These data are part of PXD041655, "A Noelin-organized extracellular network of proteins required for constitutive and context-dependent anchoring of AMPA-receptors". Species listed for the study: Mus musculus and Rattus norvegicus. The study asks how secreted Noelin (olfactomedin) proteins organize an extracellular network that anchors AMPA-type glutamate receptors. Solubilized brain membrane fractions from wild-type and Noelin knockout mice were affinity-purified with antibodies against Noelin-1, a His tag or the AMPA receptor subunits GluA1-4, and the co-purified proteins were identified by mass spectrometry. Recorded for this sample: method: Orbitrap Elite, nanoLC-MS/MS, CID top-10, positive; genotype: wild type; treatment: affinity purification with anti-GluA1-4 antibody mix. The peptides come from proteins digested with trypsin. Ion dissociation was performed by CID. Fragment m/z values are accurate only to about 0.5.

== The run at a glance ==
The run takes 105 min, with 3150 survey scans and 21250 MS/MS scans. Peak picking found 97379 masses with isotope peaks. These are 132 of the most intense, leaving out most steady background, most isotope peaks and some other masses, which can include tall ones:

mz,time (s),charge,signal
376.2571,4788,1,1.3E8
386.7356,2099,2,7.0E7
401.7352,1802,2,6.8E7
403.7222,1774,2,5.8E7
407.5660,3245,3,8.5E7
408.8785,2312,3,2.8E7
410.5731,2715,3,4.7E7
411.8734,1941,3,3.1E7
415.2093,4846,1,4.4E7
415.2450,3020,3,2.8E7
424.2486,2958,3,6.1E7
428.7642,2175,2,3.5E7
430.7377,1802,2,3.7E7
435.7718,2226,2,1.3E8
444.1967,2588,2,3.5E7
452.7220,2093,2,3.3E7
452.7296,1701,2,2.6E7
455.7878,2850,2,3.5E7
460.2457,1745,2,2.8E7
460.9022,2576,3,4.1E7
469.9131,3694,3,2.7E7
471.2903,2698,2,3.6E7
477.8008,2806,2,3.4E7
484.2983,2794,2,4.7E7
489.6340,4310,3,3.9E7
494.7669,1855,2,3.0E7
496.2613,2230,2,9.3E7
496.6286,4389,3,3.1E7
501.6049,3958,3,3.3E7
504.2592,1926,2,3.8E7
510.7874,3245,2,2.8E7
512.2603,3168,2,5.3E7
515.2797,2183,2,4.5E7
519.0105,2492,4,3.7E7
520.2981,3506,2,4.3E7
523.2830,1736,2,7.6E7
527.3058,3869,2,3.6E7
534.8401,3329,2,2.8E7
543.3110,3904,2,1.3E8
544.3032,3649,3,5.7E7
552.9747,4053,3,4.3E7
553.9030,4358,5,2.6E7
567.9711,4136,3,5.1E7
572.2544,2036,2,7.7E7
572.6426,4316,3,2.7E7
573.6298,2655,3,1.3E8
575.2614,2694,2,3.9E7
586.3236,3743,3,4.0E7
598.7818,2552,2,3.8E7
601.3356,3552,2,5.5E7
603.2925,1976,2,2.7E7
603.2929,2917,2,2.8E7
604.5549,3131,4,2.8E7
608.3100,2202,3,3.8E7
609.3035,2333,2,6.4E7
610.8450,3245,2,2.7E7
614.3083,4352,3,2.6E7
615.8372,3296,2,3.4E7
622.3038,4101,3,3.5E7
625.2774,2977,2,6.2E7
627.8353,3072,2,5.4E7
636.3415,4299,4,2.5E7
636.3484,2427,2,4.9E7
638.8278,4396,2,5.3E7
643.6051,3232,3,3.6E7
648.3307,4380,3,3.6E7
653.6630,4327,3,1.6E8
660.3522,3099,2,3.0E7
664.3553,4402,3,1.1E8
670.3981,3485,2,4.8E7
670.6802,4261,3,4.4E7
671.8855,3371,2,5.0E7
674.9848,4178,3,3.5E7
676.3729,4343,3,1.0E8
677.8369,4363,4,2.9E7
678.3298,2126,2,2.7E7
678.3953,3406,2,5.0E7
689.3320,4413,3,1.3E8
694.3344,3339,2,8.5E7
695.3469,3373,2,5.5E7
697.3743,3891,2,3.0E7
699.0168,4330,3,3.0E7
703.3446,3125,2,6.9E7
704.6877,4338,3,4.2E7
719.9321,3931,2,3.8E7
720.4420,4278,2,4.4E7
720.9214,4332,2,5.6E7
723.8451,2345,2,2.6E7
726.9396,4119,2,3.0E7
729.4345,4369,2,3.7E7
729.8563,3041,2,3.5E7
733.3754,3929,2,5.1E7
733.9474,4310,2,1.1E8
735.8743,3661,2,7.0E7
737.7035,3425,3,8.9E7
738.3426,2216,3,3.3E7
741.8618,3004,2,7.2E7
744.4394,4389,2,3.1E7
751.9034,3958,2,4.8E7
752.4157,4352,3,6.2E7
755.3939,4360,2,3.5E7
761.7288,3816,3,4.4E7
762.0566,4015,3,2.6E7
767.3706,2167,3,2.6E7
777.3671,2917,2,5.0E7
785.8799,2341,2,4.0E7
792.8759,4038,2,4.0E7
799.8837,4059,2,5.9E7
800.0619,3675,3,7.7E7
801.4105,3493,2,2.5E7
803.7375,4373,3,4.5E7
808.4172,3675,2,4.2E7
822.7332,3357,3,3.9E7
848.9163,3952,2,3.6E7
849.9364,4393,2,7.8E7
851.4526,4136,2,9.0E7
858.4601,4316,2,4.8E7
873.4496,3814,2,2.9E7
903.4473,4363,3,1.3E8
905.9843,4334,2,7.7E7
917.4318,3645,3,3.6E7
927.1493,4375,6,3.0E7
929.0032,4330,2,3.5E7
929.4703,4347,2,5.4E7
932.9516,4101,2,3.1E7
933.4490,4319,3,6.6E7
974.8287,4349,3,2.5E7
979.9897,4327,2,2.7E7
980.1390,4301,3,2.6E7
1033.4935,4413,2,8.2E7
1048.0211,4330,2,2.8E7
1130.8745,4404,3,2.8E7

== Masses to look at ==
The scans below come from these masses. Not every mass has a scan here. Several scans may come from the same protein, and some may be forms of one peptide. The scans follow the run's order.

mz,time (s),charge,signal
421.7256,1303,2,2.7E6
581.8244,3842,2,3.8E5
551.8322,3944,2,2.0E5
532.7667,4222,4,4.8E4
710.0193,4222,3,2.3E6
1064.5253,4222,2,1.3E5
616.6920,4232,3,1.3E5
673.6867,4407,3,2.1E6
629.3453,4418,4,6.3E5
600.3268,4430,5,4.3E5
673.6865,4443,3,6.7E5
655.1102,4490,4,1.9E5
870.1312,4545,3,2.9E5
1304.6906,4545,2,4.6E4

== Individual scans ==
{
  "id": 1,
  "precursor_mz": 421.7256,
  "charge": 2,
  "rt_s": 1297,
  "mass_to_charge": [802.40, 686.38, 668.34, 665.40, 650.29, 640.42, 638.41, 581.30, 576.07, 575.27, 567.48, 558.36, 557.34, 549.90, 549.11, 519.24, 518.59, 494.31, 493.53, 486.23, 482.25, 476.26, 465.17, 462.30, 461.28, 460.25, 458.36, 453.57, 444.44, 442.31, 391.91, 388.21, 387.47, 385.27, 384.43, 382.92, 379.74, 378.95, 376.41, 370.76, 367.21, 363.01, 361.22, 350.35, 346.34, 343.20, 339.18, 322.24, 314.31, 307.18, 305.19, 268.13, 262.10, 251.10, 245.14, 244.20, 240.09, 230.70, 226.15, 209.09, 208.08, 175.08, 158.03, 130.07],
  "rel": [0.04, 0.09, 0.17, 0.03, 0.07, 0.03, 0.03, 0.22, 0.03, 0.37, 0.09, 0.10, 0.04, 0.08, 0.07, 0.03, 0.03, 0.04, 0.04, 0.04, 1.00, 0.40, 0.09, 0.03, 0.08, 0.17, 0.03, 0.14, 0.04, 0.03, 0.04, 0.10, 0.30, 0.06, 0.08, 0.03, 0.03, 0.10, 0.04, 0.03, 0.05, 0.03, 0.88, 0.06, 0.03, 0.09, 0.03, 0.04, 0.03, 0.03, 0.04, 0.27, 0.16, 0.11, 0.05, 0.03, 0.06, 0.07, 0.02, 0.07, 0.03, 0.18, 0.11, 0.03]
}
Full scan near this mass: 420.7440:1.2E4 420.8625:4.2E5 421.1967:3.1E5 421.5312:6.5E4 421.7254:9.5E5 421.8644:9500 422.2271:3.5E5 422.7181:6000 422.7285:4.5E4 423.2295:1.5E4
Ranked matches:
  [Gln->pyro-Glu]-QRVDVSR [0.99]
Source protein: Glutamate receptor 3 (Gria3, Q9Z2W9)
Ions assigned: 175.08 = y1, 262.10 = y2, 361.22 = y3, 476.26 = y4, 575.27 = y5, 268.13 = b2, 367.21 = b3, 482.25 = b4, 581.30 = b5, 668.34 = b6, 158.03 = y1-17, 244.20 = y2-18, 245.14 = y2-17, 343.20 = y3-18, 557.34 = y5-18, 558.36 = y5-17, 251.10 = b2-17, 465.17 = b4-17, 650.29 = b6-18, 240.09 = a2, 339.18 = a3

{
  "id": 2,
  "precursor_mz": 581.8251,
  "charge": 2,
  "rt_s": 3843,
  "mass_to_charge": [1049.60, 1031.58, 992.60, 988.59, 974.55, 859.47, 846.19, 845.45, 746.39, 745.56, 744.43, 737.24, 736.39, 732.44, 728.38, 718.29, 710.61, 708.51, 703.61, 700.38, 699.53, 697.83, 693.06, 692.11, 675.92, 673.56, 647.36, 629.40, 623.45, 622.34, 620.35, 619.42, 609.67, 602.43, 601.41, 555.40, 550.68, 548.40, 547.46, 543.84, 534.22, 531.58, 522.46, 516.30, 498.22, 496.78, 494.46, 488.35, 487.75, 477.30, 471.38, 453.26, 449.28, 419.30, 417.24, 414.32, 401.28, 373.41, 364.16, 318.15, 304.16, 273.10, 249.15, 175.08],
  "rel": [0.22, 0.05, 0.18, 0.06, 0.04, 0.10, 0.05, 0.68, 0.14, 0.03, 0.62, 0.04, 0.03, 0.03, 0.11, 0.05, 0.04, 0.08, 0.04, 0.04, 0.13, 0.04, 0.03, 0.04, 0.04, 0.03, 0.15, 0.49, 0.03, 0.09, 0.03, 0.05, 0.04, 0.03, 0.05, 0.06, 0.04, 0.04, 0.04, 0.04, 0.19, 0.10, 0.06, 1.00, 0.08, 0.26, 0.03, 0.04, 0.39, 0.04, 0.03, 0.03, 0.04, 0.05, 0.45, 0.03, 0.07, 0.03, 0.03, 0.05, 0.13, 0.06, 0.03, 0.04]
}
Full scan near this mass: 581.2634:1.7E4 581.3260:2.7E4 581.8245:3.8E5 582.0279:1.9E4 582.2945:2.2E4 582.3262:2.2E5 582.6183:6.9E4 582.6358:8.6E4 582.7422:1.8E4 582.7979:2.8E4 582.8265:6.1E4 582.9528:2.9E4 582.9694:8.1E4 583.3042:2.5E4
Ranked matches:
  LGFTDIVLER [0.99]
Source protein: Glutamate receptor 3 (Gria3, Q9Z2W9)
Ions assigned: 175.08 = y1, 304.16 = y2, 417.24 = y3, 516.30 = y4, 629.40 = y5, 744.43 = y6, 845.45 = y7, 992.60 = y8, 496.78 = y8^2, 1049.60 = y9, 318.15 = b3, 419.30 = b4, 534.22 = b5, 647.36 = b6, 746.39 = b7, 859.47 = b8, 988.59 = b9, 498.22 = y4-18, 974.55 = y8-18, 487.75 = y8-18^2, 1031.58 = y9-18, 401.28 = b4-18, 728.38 = b7-18, 745.56 = y6 13C

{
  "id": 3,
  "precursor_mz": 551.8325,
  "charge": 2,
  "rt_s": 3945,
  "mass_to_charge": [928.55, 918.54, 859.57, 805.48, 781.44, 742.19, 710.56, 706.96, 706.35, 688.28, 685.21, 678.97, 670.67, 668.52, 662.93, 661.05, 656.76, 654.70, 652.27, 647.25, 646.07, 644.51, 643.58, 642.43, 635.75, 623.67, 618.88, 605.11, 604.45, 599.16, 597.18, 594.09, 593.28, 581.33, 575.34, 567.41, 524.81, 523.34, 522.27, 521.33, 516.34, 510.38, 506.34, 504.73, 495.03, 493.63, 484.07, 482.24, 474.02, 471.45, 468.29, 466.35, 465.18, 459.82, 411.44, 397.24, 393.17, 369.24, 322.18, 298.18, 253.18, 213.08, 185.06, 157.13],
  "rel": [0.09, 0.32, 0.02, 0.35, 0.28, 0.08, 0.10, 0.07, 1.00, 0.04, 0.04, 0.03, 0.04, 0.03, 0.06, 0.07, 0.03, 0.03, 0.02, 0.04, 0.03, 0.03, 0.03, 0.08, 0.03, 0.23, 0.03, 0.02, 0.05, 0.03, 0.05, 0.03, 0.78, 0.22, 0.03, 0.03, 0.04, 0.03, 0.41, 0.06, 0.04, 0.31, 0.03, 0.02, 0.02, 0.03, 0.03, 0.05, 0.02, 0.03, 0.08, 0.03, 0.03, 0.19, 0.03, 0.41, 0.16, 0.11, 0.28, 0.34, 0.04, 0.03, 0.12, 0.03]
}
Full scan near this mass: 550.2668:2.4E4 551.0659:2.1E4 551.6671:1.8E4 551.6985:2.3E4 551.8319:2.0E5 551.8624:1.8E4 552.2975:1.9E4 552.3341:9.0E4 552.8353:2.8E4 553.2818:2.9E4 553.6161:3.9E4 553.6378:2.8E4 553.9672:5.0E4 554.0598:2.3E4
Ranked matches:
  AILVIAEAFR [0.99]
Source protein: Glutamate receptor 3 (Gria3, Q9Z2W9)
Ions assigned: 322.18 = y2, 393.17 = y3, 522.27 = y4, 593.28 = y5, 706.35 = y6, 805.48 = y7, 918.54 = y8, 459.82 = y8^2, 516.34 = y9^2, 185.06 = b2, 298.18 = b3, 397.24 = b4, 510.38 = b5, 581.33 = b6, 710.56 = b7, 781.44 = b8, 928.55 = b9, 575.34 = y5-18, 688.28 = y6-18, 369.24 = a4, 523.34 = y4 13C, 594.09 = y5 13C

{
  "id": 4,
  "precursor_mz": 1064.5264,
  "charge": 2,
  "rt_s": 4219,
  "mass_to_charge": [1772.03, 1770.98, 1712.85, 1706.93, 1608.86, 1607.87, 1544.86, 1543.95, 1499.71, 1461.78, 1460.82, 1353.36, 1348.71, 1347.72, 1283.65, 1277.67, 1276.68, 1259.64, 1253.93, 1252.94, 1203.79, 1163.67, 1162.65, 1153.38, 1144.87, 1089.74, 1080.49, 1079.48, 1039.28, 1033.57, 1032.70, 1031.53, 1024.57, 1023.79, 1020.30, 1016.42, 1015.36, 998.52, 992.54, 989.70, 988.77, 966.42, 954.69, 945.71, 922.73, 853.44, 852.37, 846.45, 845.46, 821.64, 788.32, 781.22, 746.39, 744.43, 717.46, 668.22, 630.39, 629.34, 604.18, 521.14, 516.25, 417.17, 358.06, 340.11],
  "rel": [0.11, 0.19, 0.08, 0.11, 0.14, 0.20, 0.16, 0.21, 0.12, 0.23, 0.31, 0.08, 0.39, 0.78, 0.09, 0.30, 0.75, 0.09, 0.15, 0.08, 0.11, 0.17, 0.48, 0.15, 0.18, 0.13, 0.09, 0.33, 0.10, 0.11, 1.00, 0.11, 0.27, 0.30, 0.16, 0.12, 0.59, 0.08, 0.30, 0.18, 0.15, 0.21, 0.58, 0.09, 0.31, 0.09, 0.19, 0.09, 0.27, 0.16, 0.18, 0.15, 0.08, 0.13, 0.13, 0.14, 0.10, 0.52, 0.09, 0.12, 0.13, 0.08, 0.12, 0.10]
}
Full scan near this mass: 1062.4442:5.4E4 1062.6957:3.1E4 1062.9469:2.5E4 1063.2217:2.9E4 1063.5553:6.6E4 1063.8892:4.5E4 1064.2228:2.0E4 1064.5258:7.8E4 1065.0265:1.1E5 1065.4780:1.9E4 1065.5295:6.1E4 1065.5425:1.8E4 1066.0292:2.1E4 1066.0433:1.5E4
Compared with scan 2, this peptide measures about 965.40 Da heavier. Recurring here: scan 2's y3, y4, y5, y6, y7 and y8. Moved by the same mass: that scan's b3 to 1283.65 (b11 here), b5 to 1499.71 (b13 here).
Ranked matches:
  GYHYM[Oxidation]LANLGFTDIVLER [0.99]
Source protein: Glutamate receptor 3 (Gria3, Q9Z2W9)
Ions assigned: 417.17 = y3, 516.25 = y4, 629.34 = y5, 744.43 = y6, 845.46 = y7, 992.54 = y8, 1162.65 = y10, 1276.68 = y11, 1347.72 = y12, 1460.82 = y13, 1607.87 = y14, 1770.98 = y15, 954.69 = y16^2, 358.06 = b3, 521.14 = b4, 668.22 = b5, 781.22 = b6, 852.37 = b7, 966.42 = b8, 1079.48 = b9, 1283.65 = b11, 1499.71 = b13, 1031.53 = y9-18, 1259.64 = y11-17, 340.11 = b3-18, 630.39 = y5 13C, 846.45 = y7 13C, 853.44 = b7 13C, 1080.49 = b9 13C, 1163.67 = y10 13C, 1277.67 = y11 13C, 1348.71 = y12 13C, 1461.78 = y13 13C, 1608.86 = y14 13C, 1772.03 = y15 13C

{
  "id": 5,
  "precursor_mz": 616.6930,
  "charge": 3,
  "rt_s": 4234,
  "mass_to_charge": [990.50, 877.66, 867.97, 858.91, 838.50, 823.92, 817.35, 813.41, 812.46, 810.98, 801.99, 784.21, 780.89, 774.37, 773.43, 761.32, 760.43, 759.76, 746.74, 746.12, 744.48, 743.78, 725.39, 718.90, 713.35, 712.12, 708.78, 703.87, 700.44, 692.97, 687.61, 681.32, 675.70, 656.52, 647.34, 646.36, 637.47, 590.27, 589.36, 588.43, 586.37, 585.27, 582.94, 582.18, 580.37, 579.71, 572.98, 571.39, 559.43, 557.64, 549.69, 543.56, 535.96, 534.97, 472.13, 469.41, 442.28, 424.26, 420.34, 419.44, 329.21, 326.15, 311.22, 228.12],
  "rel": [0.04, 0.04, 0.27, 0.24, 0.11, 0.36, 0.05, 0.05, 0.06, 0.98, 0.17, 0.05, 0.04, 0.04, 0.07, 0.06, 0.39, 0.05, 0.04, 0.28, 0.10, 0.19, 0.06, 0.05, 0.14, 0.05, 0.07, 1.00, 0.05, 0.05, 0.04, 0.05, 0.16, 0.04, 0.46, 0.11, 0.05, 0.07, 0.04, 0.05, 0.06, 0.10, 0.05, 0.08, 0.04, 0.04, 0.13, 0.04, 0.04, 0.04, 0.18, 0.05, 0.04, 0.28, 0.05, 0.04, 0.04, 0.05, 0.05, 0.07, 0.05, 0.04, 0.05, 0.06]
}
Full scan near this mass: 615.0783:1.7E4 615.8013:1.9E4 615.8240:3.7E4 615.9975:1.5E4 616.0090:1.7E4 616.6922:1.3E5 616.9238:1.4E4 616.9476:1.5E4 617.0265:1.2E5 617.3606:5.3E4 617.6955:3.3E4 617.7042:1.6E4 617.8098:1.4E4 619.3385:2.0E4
Ranked matches:
  INTILEQVVILGKHS[Formyl]R [0.80]
  INTILEQVVILGK[Formyl]HSR [0.05]
The fragments leave the site open.
Source protein: Glutamate receptor 3 (Gria3, Q9Z2W9)
Ions assigned (first sequence): 725.39 = y6, 838.50 = y7, 469.41 = y8^2, 703.87 = y12^2, 760.43 = y13^2, 810.98 = y14^2, 867.97 = y15^2, 228.12 = b2, 329.21 = b3, 442.28 = b4, 812.46 = b7, 801.99 = y14-18^2, 858.91 = y15-18^2, 311.22 = b3-18, 424.26 = b4-18, 647.34 = y11^2 or b12^2

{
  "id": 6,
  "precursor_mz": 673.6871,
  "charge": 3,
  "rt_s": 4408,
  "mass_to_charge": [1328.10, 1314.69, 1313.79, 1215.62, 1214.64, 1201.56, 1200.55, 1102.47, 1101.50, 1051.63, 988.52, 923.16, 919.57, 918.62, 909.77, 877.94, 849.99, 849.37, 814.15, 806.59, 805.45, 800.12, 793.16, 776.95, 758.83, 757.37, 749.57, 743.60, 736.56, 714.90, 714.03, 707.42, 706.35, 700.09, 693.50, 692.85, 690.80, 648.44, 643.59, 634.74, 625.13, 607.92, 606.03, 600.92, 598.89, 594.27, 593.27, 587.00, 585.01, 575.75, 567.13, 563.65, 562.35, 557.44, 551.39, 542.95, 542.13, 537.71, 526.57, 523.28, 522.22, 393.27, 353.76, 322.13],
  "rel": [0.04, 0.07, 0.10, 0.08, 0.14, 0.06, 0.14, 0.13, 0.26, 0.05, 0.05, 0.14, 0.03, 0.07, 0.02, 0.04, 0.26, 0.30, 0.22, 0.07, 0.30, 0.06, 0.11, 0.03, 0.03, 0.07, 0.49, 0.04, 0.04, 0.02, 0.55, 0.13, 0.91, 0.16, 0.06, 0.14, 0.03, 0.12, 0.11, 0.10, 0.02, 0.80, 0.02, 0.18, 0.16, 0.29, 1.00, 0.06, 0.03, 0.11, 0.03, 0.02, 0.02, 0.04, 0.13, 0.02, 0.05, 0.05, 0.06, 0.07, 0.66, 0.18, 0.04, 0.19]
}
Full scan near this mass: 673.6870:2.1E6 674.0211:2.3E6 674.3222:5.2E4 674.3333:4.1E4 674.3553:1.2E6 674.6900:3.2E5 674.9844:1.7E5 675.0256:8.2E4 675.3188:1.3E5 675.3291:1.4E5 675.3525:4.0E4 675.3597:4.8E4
Ranked matches:
  YTS[Formyl]ALTHDAILVIAEAFR [0.40]
  [Formyl]-YTSALTHDAILVIAEAFR [0.20]
  YTSALT[Formyl]HDAILVIAEAFR [0.15]
The fragments leave the site open.
Source protein: Glutamate receptor 3 (Gria3, Q9Z2W9), if the peptide is right
Ions assigned (first sequence): 322.13 = y2, 393.27 = y3, 522.22 = y4, 593.27 = y5, 706.35 = y6, 353.76 = y6^2, 805.45 = y7, 918.62 = y8, 877.94 = y16^2, 988.52 = b9, 1101.50 = b10, 551.39 = b10^2, 1214.64 = b11, 607.92 = b11^2, 714.03 = b13^2, 749.57 = b14^2, 814.15 = b15^2, 849.37 = b16^2, 923.16 = b17^2, 598.89 = b11-18^2, 648.44 = b12-18^2, 523.28 = y4 13C, 594.27 = y5 13C, 707.42 = y6 13C, 806.59 = y7 13C, 919.57 = y8 13C, 1102.47 = b10 13C, 1215.62 = b11 13C

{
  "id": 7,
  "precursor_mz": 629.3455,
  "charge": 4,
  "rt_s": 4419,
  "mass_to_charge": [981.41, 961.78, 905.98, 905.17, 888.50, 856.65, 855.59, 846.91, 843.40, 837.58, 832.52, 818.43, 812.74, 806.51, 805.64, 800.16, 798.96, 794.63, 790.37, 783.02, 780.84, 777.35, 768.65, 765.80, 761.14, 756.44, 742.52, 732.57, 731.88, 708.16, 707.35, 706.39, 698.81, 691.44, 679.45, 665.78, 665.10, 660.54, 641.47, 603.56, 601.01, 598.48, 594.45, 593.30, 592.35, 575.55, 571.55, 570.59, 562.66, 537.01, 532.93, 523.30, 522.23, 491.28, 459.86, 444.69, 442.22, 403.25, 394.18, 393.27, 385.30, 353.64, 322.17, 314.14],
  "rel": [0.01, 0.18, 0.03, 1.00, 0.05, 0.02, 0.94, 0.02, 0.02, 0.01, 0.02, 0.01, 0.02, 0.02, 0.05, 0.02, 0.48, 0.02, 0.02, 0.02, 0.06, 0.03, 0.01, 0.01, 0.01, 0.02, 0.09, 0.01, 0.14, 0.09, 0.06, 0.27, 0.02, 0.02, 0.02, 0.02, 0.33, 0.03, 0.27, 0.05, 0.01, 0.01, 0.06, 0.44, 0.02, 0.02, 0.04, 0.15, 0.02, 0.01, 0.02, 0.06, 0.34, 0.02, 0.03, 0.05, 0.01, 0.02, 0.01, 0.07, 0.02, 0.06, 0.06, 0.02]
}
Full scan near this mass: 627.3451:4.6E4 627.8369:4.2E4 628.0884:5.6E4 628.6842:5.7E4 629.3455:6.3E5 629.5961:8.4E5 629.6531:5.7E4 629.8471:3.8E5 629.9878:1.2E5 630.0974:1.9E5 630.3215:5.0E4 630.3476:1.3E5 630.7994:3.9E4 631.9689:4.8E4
Compared with scan 3, this peptide measures about 1411.70 Da heavier. Shared peaks include that scan's y2, y3, y4, y5, y6 and y8^2.
Ranked matches:
  NAPLKYTSALTHDAILVIAEAFR [0.99]
Source protein: Glutamate receptor 3 (Gria3, Q9Z2W9)
Ions assigned: 322.17 = y2, 393.27 = y3, 522.23 = y4, 593.30 = y5, 706.39 = y6, 403.25 = y7^2, 459.86 = y8^2, 742.52 = b14^2, 798.96 = b15^2, 855.59 = b16^2, 905.17 = b17^2, 961.78 = b18^2, 641.47 = b18^3, 665.10 = b19^3, 708.16 = b20^3, 731.88 = b21^3, 570.59 = b16^3 or y16-18^3, 394.18 = y3 13C, 523.30 = y4 13C, 594.45 = y5 13C, 707.35 = y6 13C

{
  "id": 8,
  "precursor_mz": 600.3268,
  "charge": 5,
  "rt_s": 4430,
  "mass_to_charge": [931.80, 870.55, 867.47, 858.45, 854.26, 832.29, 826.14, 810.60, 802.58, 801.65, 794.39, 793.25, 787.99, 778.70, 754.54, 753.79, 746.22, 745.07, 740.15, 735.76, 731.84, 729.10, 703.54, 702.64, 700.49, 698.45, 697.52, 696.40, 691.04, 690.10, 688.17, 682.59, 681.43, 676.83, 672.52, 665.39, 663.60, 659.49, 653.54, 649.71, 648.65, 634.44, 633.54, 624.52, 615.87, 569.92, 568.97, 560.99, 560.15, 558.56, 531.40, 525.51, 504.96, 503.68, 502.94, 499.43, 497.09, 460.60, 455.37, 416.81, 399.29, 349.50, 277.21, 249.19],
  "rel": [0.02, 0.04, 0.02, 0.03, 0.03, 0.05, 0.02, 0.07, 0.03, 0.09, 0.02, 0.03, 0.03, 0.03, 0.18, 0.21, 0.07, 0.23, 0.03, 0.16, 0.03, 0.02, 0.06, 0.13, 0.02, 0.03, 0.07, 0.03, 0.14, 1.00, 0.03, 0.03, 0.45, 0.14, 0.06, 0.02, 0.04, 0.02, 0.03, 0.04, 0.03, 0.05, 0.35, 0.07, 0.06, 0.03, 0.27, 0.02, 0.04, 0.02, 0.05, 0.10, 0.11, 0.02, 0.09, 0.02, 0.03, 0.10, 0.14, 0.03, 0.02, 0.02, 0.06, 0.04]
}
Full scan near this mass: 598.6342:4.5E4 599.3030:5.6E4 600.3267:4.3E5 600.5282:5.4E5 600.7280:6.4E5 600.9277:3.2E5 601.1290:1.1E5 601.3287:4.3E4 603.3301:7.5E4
Ranked matches:
  YLIDC[Carbamidomethyl]EVERINTILEQVVILGKHSR [0.99]
Source protein: Glutamate receptor 3 (Gria3, Q9Z2W9)
Ions assigned: 399.29 = y3, 697.52 = y6, 455.37 = y8^2, 504.96 = y9^2, 568.97 = y10^2, 633.54 = y11^2, 690.10 = y12^2, 460.60 = y12^3, 854.26 = y15^2, 702.64 = y18^3, 735.76 = y19^3, 277.21 = b2, 665.39 = b5, 753.79 = b12^2, 745.07 = b12-18^2, 801.65 = b13-18^2, 249.19 = a2, 698.45 = y6 13C

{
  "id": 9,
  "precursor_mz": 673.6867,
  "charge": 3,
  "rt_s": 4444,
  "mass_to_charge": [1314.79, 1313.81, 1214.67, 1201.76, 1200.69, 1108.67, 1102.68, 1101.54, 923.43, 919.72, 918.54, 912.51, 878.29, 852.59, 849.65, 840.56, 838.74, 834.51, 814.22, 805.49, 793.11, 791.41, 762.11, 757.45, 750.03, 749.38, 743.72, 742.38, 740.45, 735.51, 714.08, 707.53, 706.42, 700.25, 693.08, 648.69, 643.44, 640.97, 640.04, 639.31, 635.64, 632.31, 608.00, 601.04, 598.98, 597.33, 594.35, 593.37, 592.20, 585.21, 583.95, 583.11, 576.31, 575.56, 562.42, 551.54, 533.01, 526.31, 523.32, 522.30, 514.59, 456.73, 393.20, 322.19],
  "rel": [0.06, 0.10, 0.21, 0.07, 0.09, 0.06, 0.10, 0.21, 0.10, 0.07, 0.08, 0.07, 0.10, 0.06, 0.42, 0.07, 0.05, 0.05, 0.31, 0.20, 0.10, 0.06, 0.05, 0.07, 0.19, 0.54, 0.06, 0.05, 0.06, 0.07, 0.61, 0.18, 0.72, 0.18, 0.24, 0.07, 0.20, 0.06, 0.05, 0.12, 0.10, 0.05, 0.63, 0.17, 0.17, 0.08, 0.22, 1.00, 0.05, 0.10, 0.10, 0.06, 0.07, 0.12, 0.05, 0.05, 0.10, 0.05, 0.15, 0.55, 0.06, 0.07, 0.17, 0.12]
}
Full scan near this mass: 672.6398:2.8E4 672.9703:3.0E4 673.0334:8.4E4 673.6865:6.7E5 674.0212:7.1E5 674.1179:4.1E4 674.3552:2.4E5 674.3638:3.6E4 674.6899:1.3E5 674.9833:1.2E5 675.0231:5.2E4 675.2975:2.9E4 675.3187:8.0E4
Against scan 7, the neutral mass is about 495.31 Da lighter. Shared peaks include that scan's y2, y3, y4, y5 and y6. Moved by the same mass, divided by the ion's charge: scan 7's b16^2 to 608.00 (b11^2 here), b18^2 to 714.08 (b13^2 here).
Ranked matches:
  YTSALT[Formyl]HDAILVIAEAFR [0.75]
Source protein: Glutamate receptor 3 (Gria3, Q9Z2W9), if the peptide is right
Ions assigned: 322.19 = y2, 393.20 = y3, 522.30 = y4, 593.37 = y5, 706.42 = y6, 805.49 = y7, 918.54 = y8, 742.38 = y13^2, 533.01 = y14^3, 834.51 = y15^2, 878.29 = y16^2, 1101.54 = b10, 1214.67 = b11, 608.00 = b11^2, 1313.81 = b12, 714.08 = b13^2, 749.38 = b14^2, 814.22 = b15^2, 849.65 = b16^2, 923.43 = b17^2, 576.31 = y5-17, 1200.69 = y11-17, 598.98 = b11-18^2, 740.45 = b14-18^2, 840.56 = b16-18^2, 523.32 = y4 13C, 594.35 = y5 13C, 707.53 = y6 13C, 1201.76 = y11-17 13C, 1314.79 = b12 13C

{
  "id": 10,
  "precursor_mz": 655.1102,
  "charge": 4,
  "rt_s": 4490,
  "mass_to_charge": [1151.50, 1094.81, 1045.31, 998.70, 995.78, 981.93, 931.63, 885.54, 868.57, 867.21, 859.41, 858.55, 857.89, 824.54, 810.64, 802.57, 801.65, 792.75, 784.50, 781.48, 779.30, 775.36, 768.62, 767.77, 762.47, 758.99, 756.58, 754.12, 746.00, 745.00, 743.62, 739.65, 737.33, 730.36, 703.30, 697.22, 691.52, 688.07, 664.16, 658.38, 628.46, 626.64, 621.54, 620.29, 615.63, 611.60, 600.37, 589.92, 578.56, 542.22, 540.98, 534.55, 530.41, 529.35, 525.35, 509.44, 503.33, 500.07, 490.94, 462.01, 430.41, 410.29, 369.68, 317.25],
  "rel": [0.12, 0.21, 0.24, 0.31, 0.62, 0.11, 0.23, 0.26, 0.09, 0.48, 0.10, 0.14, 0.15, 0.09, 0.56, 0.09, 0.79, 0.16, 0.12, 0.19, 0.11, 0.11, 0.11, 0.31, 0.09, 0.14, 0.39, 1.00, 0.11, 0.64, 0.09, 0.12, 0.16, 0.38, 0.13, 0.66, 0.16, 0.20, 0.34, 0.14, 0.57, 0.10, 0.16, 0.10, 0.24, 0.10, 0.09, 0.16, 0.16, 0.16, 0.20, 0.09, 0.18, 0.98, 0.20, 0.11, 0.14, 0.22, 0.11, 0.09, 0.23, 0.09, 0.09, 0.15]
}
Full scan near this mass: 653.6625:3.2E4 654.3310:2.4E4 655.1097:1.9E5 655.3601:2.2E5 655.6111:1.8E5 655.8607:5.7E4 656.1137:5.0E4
Against scan 8, the neutral mass is about 380.19 Da lighter. Recurring here: scan 8's b12^2. Shifted by that mass, divided by the ion's charge: that scan's y6 to 317.25 (y3 here), y12^2 to 500.07 (y9^2 here), y15^2 to 664.16 (y12^2 here).
Ranked matches:
  YLIDC[Carbamidomethyl]EVERINTILEQVVILGK [0.99]
Source protein: Glutamate receptor 3 (Gria3, Q9Z2W9)
Ions assigned: 317.25 = y3, 430.41 = y4, 529.35 = y5, 628.46 = y6, 756.58 = y7, 885.54 = y8, 998.70 = y9, 500.07 = y9^2, 664.16 = y12^2, 589.92 = b9^2, 703.30 = b11^2, 754.12 = b12^2, 810.64 = b13^2, 867.21 = b14^2, 931.63 = b15^2, 995.78 = b16^2, 1045.31 = b17^2, 1094.81 = b18^2, 1151.50 = b19^2, 868.57 = y8-17, 745.00 = b12-18^2, 801.65 = b13-18^2, 530.41 = y5 13C

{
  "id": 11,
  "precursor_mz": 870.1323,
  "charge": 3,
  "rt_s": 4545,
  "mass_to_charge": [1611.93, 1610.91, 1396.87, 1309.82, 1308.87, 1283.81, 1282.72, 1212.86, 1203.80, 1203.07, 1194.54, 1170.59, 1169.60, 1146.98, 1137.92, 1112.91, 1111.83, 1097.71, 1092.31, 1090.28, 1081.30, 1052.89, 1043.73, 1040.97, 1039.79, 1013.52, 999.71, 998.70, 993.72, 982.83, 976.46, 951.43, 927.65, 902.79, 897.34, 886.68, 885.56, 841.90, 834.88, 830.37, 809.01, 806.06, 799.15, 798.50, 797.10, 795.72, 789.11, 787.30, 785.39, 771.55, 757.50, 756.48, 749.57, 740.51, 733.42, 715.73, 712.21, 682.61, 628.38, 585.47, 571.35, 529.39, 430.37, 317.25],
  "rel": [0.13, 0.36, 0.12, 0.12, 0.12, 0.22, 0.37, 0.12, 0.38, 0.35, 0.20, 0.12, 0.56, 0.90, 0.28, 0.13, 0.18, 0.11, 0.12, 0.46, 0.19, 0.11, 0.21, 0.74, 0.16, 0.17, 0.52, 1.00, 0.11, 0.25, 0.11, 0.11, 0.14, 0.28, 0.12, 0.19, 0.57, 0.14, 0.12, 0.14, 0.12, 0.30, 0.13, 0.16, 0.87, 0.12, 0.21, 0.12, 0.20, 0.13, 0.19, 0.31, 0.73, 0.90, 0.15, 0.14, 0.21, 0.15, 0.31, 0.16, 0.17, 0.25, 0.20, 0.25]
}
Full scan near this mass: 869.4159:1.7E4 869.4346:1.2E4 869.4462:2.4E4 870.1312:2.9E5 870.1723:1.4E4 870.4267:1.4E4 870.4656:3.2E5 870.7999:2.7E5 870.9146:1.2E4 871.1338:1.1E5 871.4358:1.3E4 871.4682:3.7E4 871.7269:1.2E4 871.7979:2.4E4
Relative to scan 10, the neutral mass is about 9.04 Da lighter. The peaks in common include scan 10's y3, y4, y5, y6, y7, y8 and y9. Moved by the same mass, divided by the ion's charge: scan 10's b9^2 to 585.47, b12^2 to 749.57, b13^2 to 806.06, b17^2 to 1040.97, b18^2 to 1090.28.
Ranked matches:
  YLIDC[Trioxidation]EVERINTILEQVVILGK [0.85]
Source protein: Glutamate receptor 3 (Gria3, Q9Z2W9)
Ions assigned: 317.25 = y3, 430.37 = y4, 529.39 = y5, 628.38 = y6, 756.48 = y7, 885.56 = y8, 998.70 = y9, 1111.83 = y10, 1212.86 = y11, 798.50 = y14^2, 1052.89 = y18^2, 785.39 = b6, 1013.52 = b8, 1169.60 = b9, 585.47 = b9^2, 1282.72 = b10, 749.57 = b12^2, 1610.91 = b13, 806.06 = b13^2, 1040.97 = b17^2, 1090.28 = b18^2, 1146.98 = b19^2, 1203.07 = b20^2, 1043.73 = y18-18^2, 797.10 = b13-18^2, 1081.30 = b18-18^2, 740.51 = y19^3 or b12-18^2, 757.50 = y7 13C, 886.68 = y8 13C, 999.71 = y9 13C, 1112.91 = y10 13C, 1170.59 = b9 13C, 1283.81 = b10 13C, 1611.93 = b13 13C

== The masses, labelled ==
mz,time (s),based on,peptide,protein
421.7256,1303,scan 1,[Gln->pyro-Glu]-QRVDVSR,Gria3
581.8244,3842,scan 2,LGFTDIVLER,Gria3
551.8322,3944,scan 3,AILVIAEAFR,Gria3
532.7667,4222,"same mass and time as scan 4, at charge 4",GYHYM[Oxidation]LANLGFTDIVLER,Gria3
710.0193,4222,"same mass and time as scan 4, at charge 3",GYHYM[Oxidation]LANLGFTDIVLER,Gria3
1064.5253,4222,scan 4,GYHYM[Oxidation]LANLGFTDIVLER,Gria3
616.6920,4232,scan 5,INTILEQVVILGKHS[Formyl]R (site uncertain),Gria3
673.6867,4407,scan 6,YTS[Formyl]ALTHDAILVIAEAFR (only a guess),"Gria3, if the peptide is right"
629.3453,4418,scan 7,NAPLKYTSALTHDAILVIAEAFR,Gria3
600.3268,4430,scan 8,YLIDC[Carbamidomethyl]EVERINTILEQVVILGKHSR,Gria3
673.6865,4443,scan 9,YTSALT[Formyl]HDAILVIAEAFR (uncertain),"Gria3, if the peptide is right"
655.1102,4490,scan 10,YLIDC[Carbamidomethyl]EVERINTILEQVVILGK,Gria3
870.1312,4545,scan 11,YLIDC[Trioxidation]EVERINTILEQVVILGK,Gria3
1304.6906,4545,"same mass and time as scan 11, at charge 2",YLIDC[Trioxidation]EVERINTILEQVVILGK,Gria3

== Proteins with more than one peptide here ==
- Scans 1, 2, 3, 4, 5, 7, 8, 10 and 11: 8 peptides of Glutamate receptor 3 (Gria3, Q9Z2W9). These scans cover residues 211-253, 294-316 and 321-327 of its 888 residues. Scans 6 and 9 may belong here too.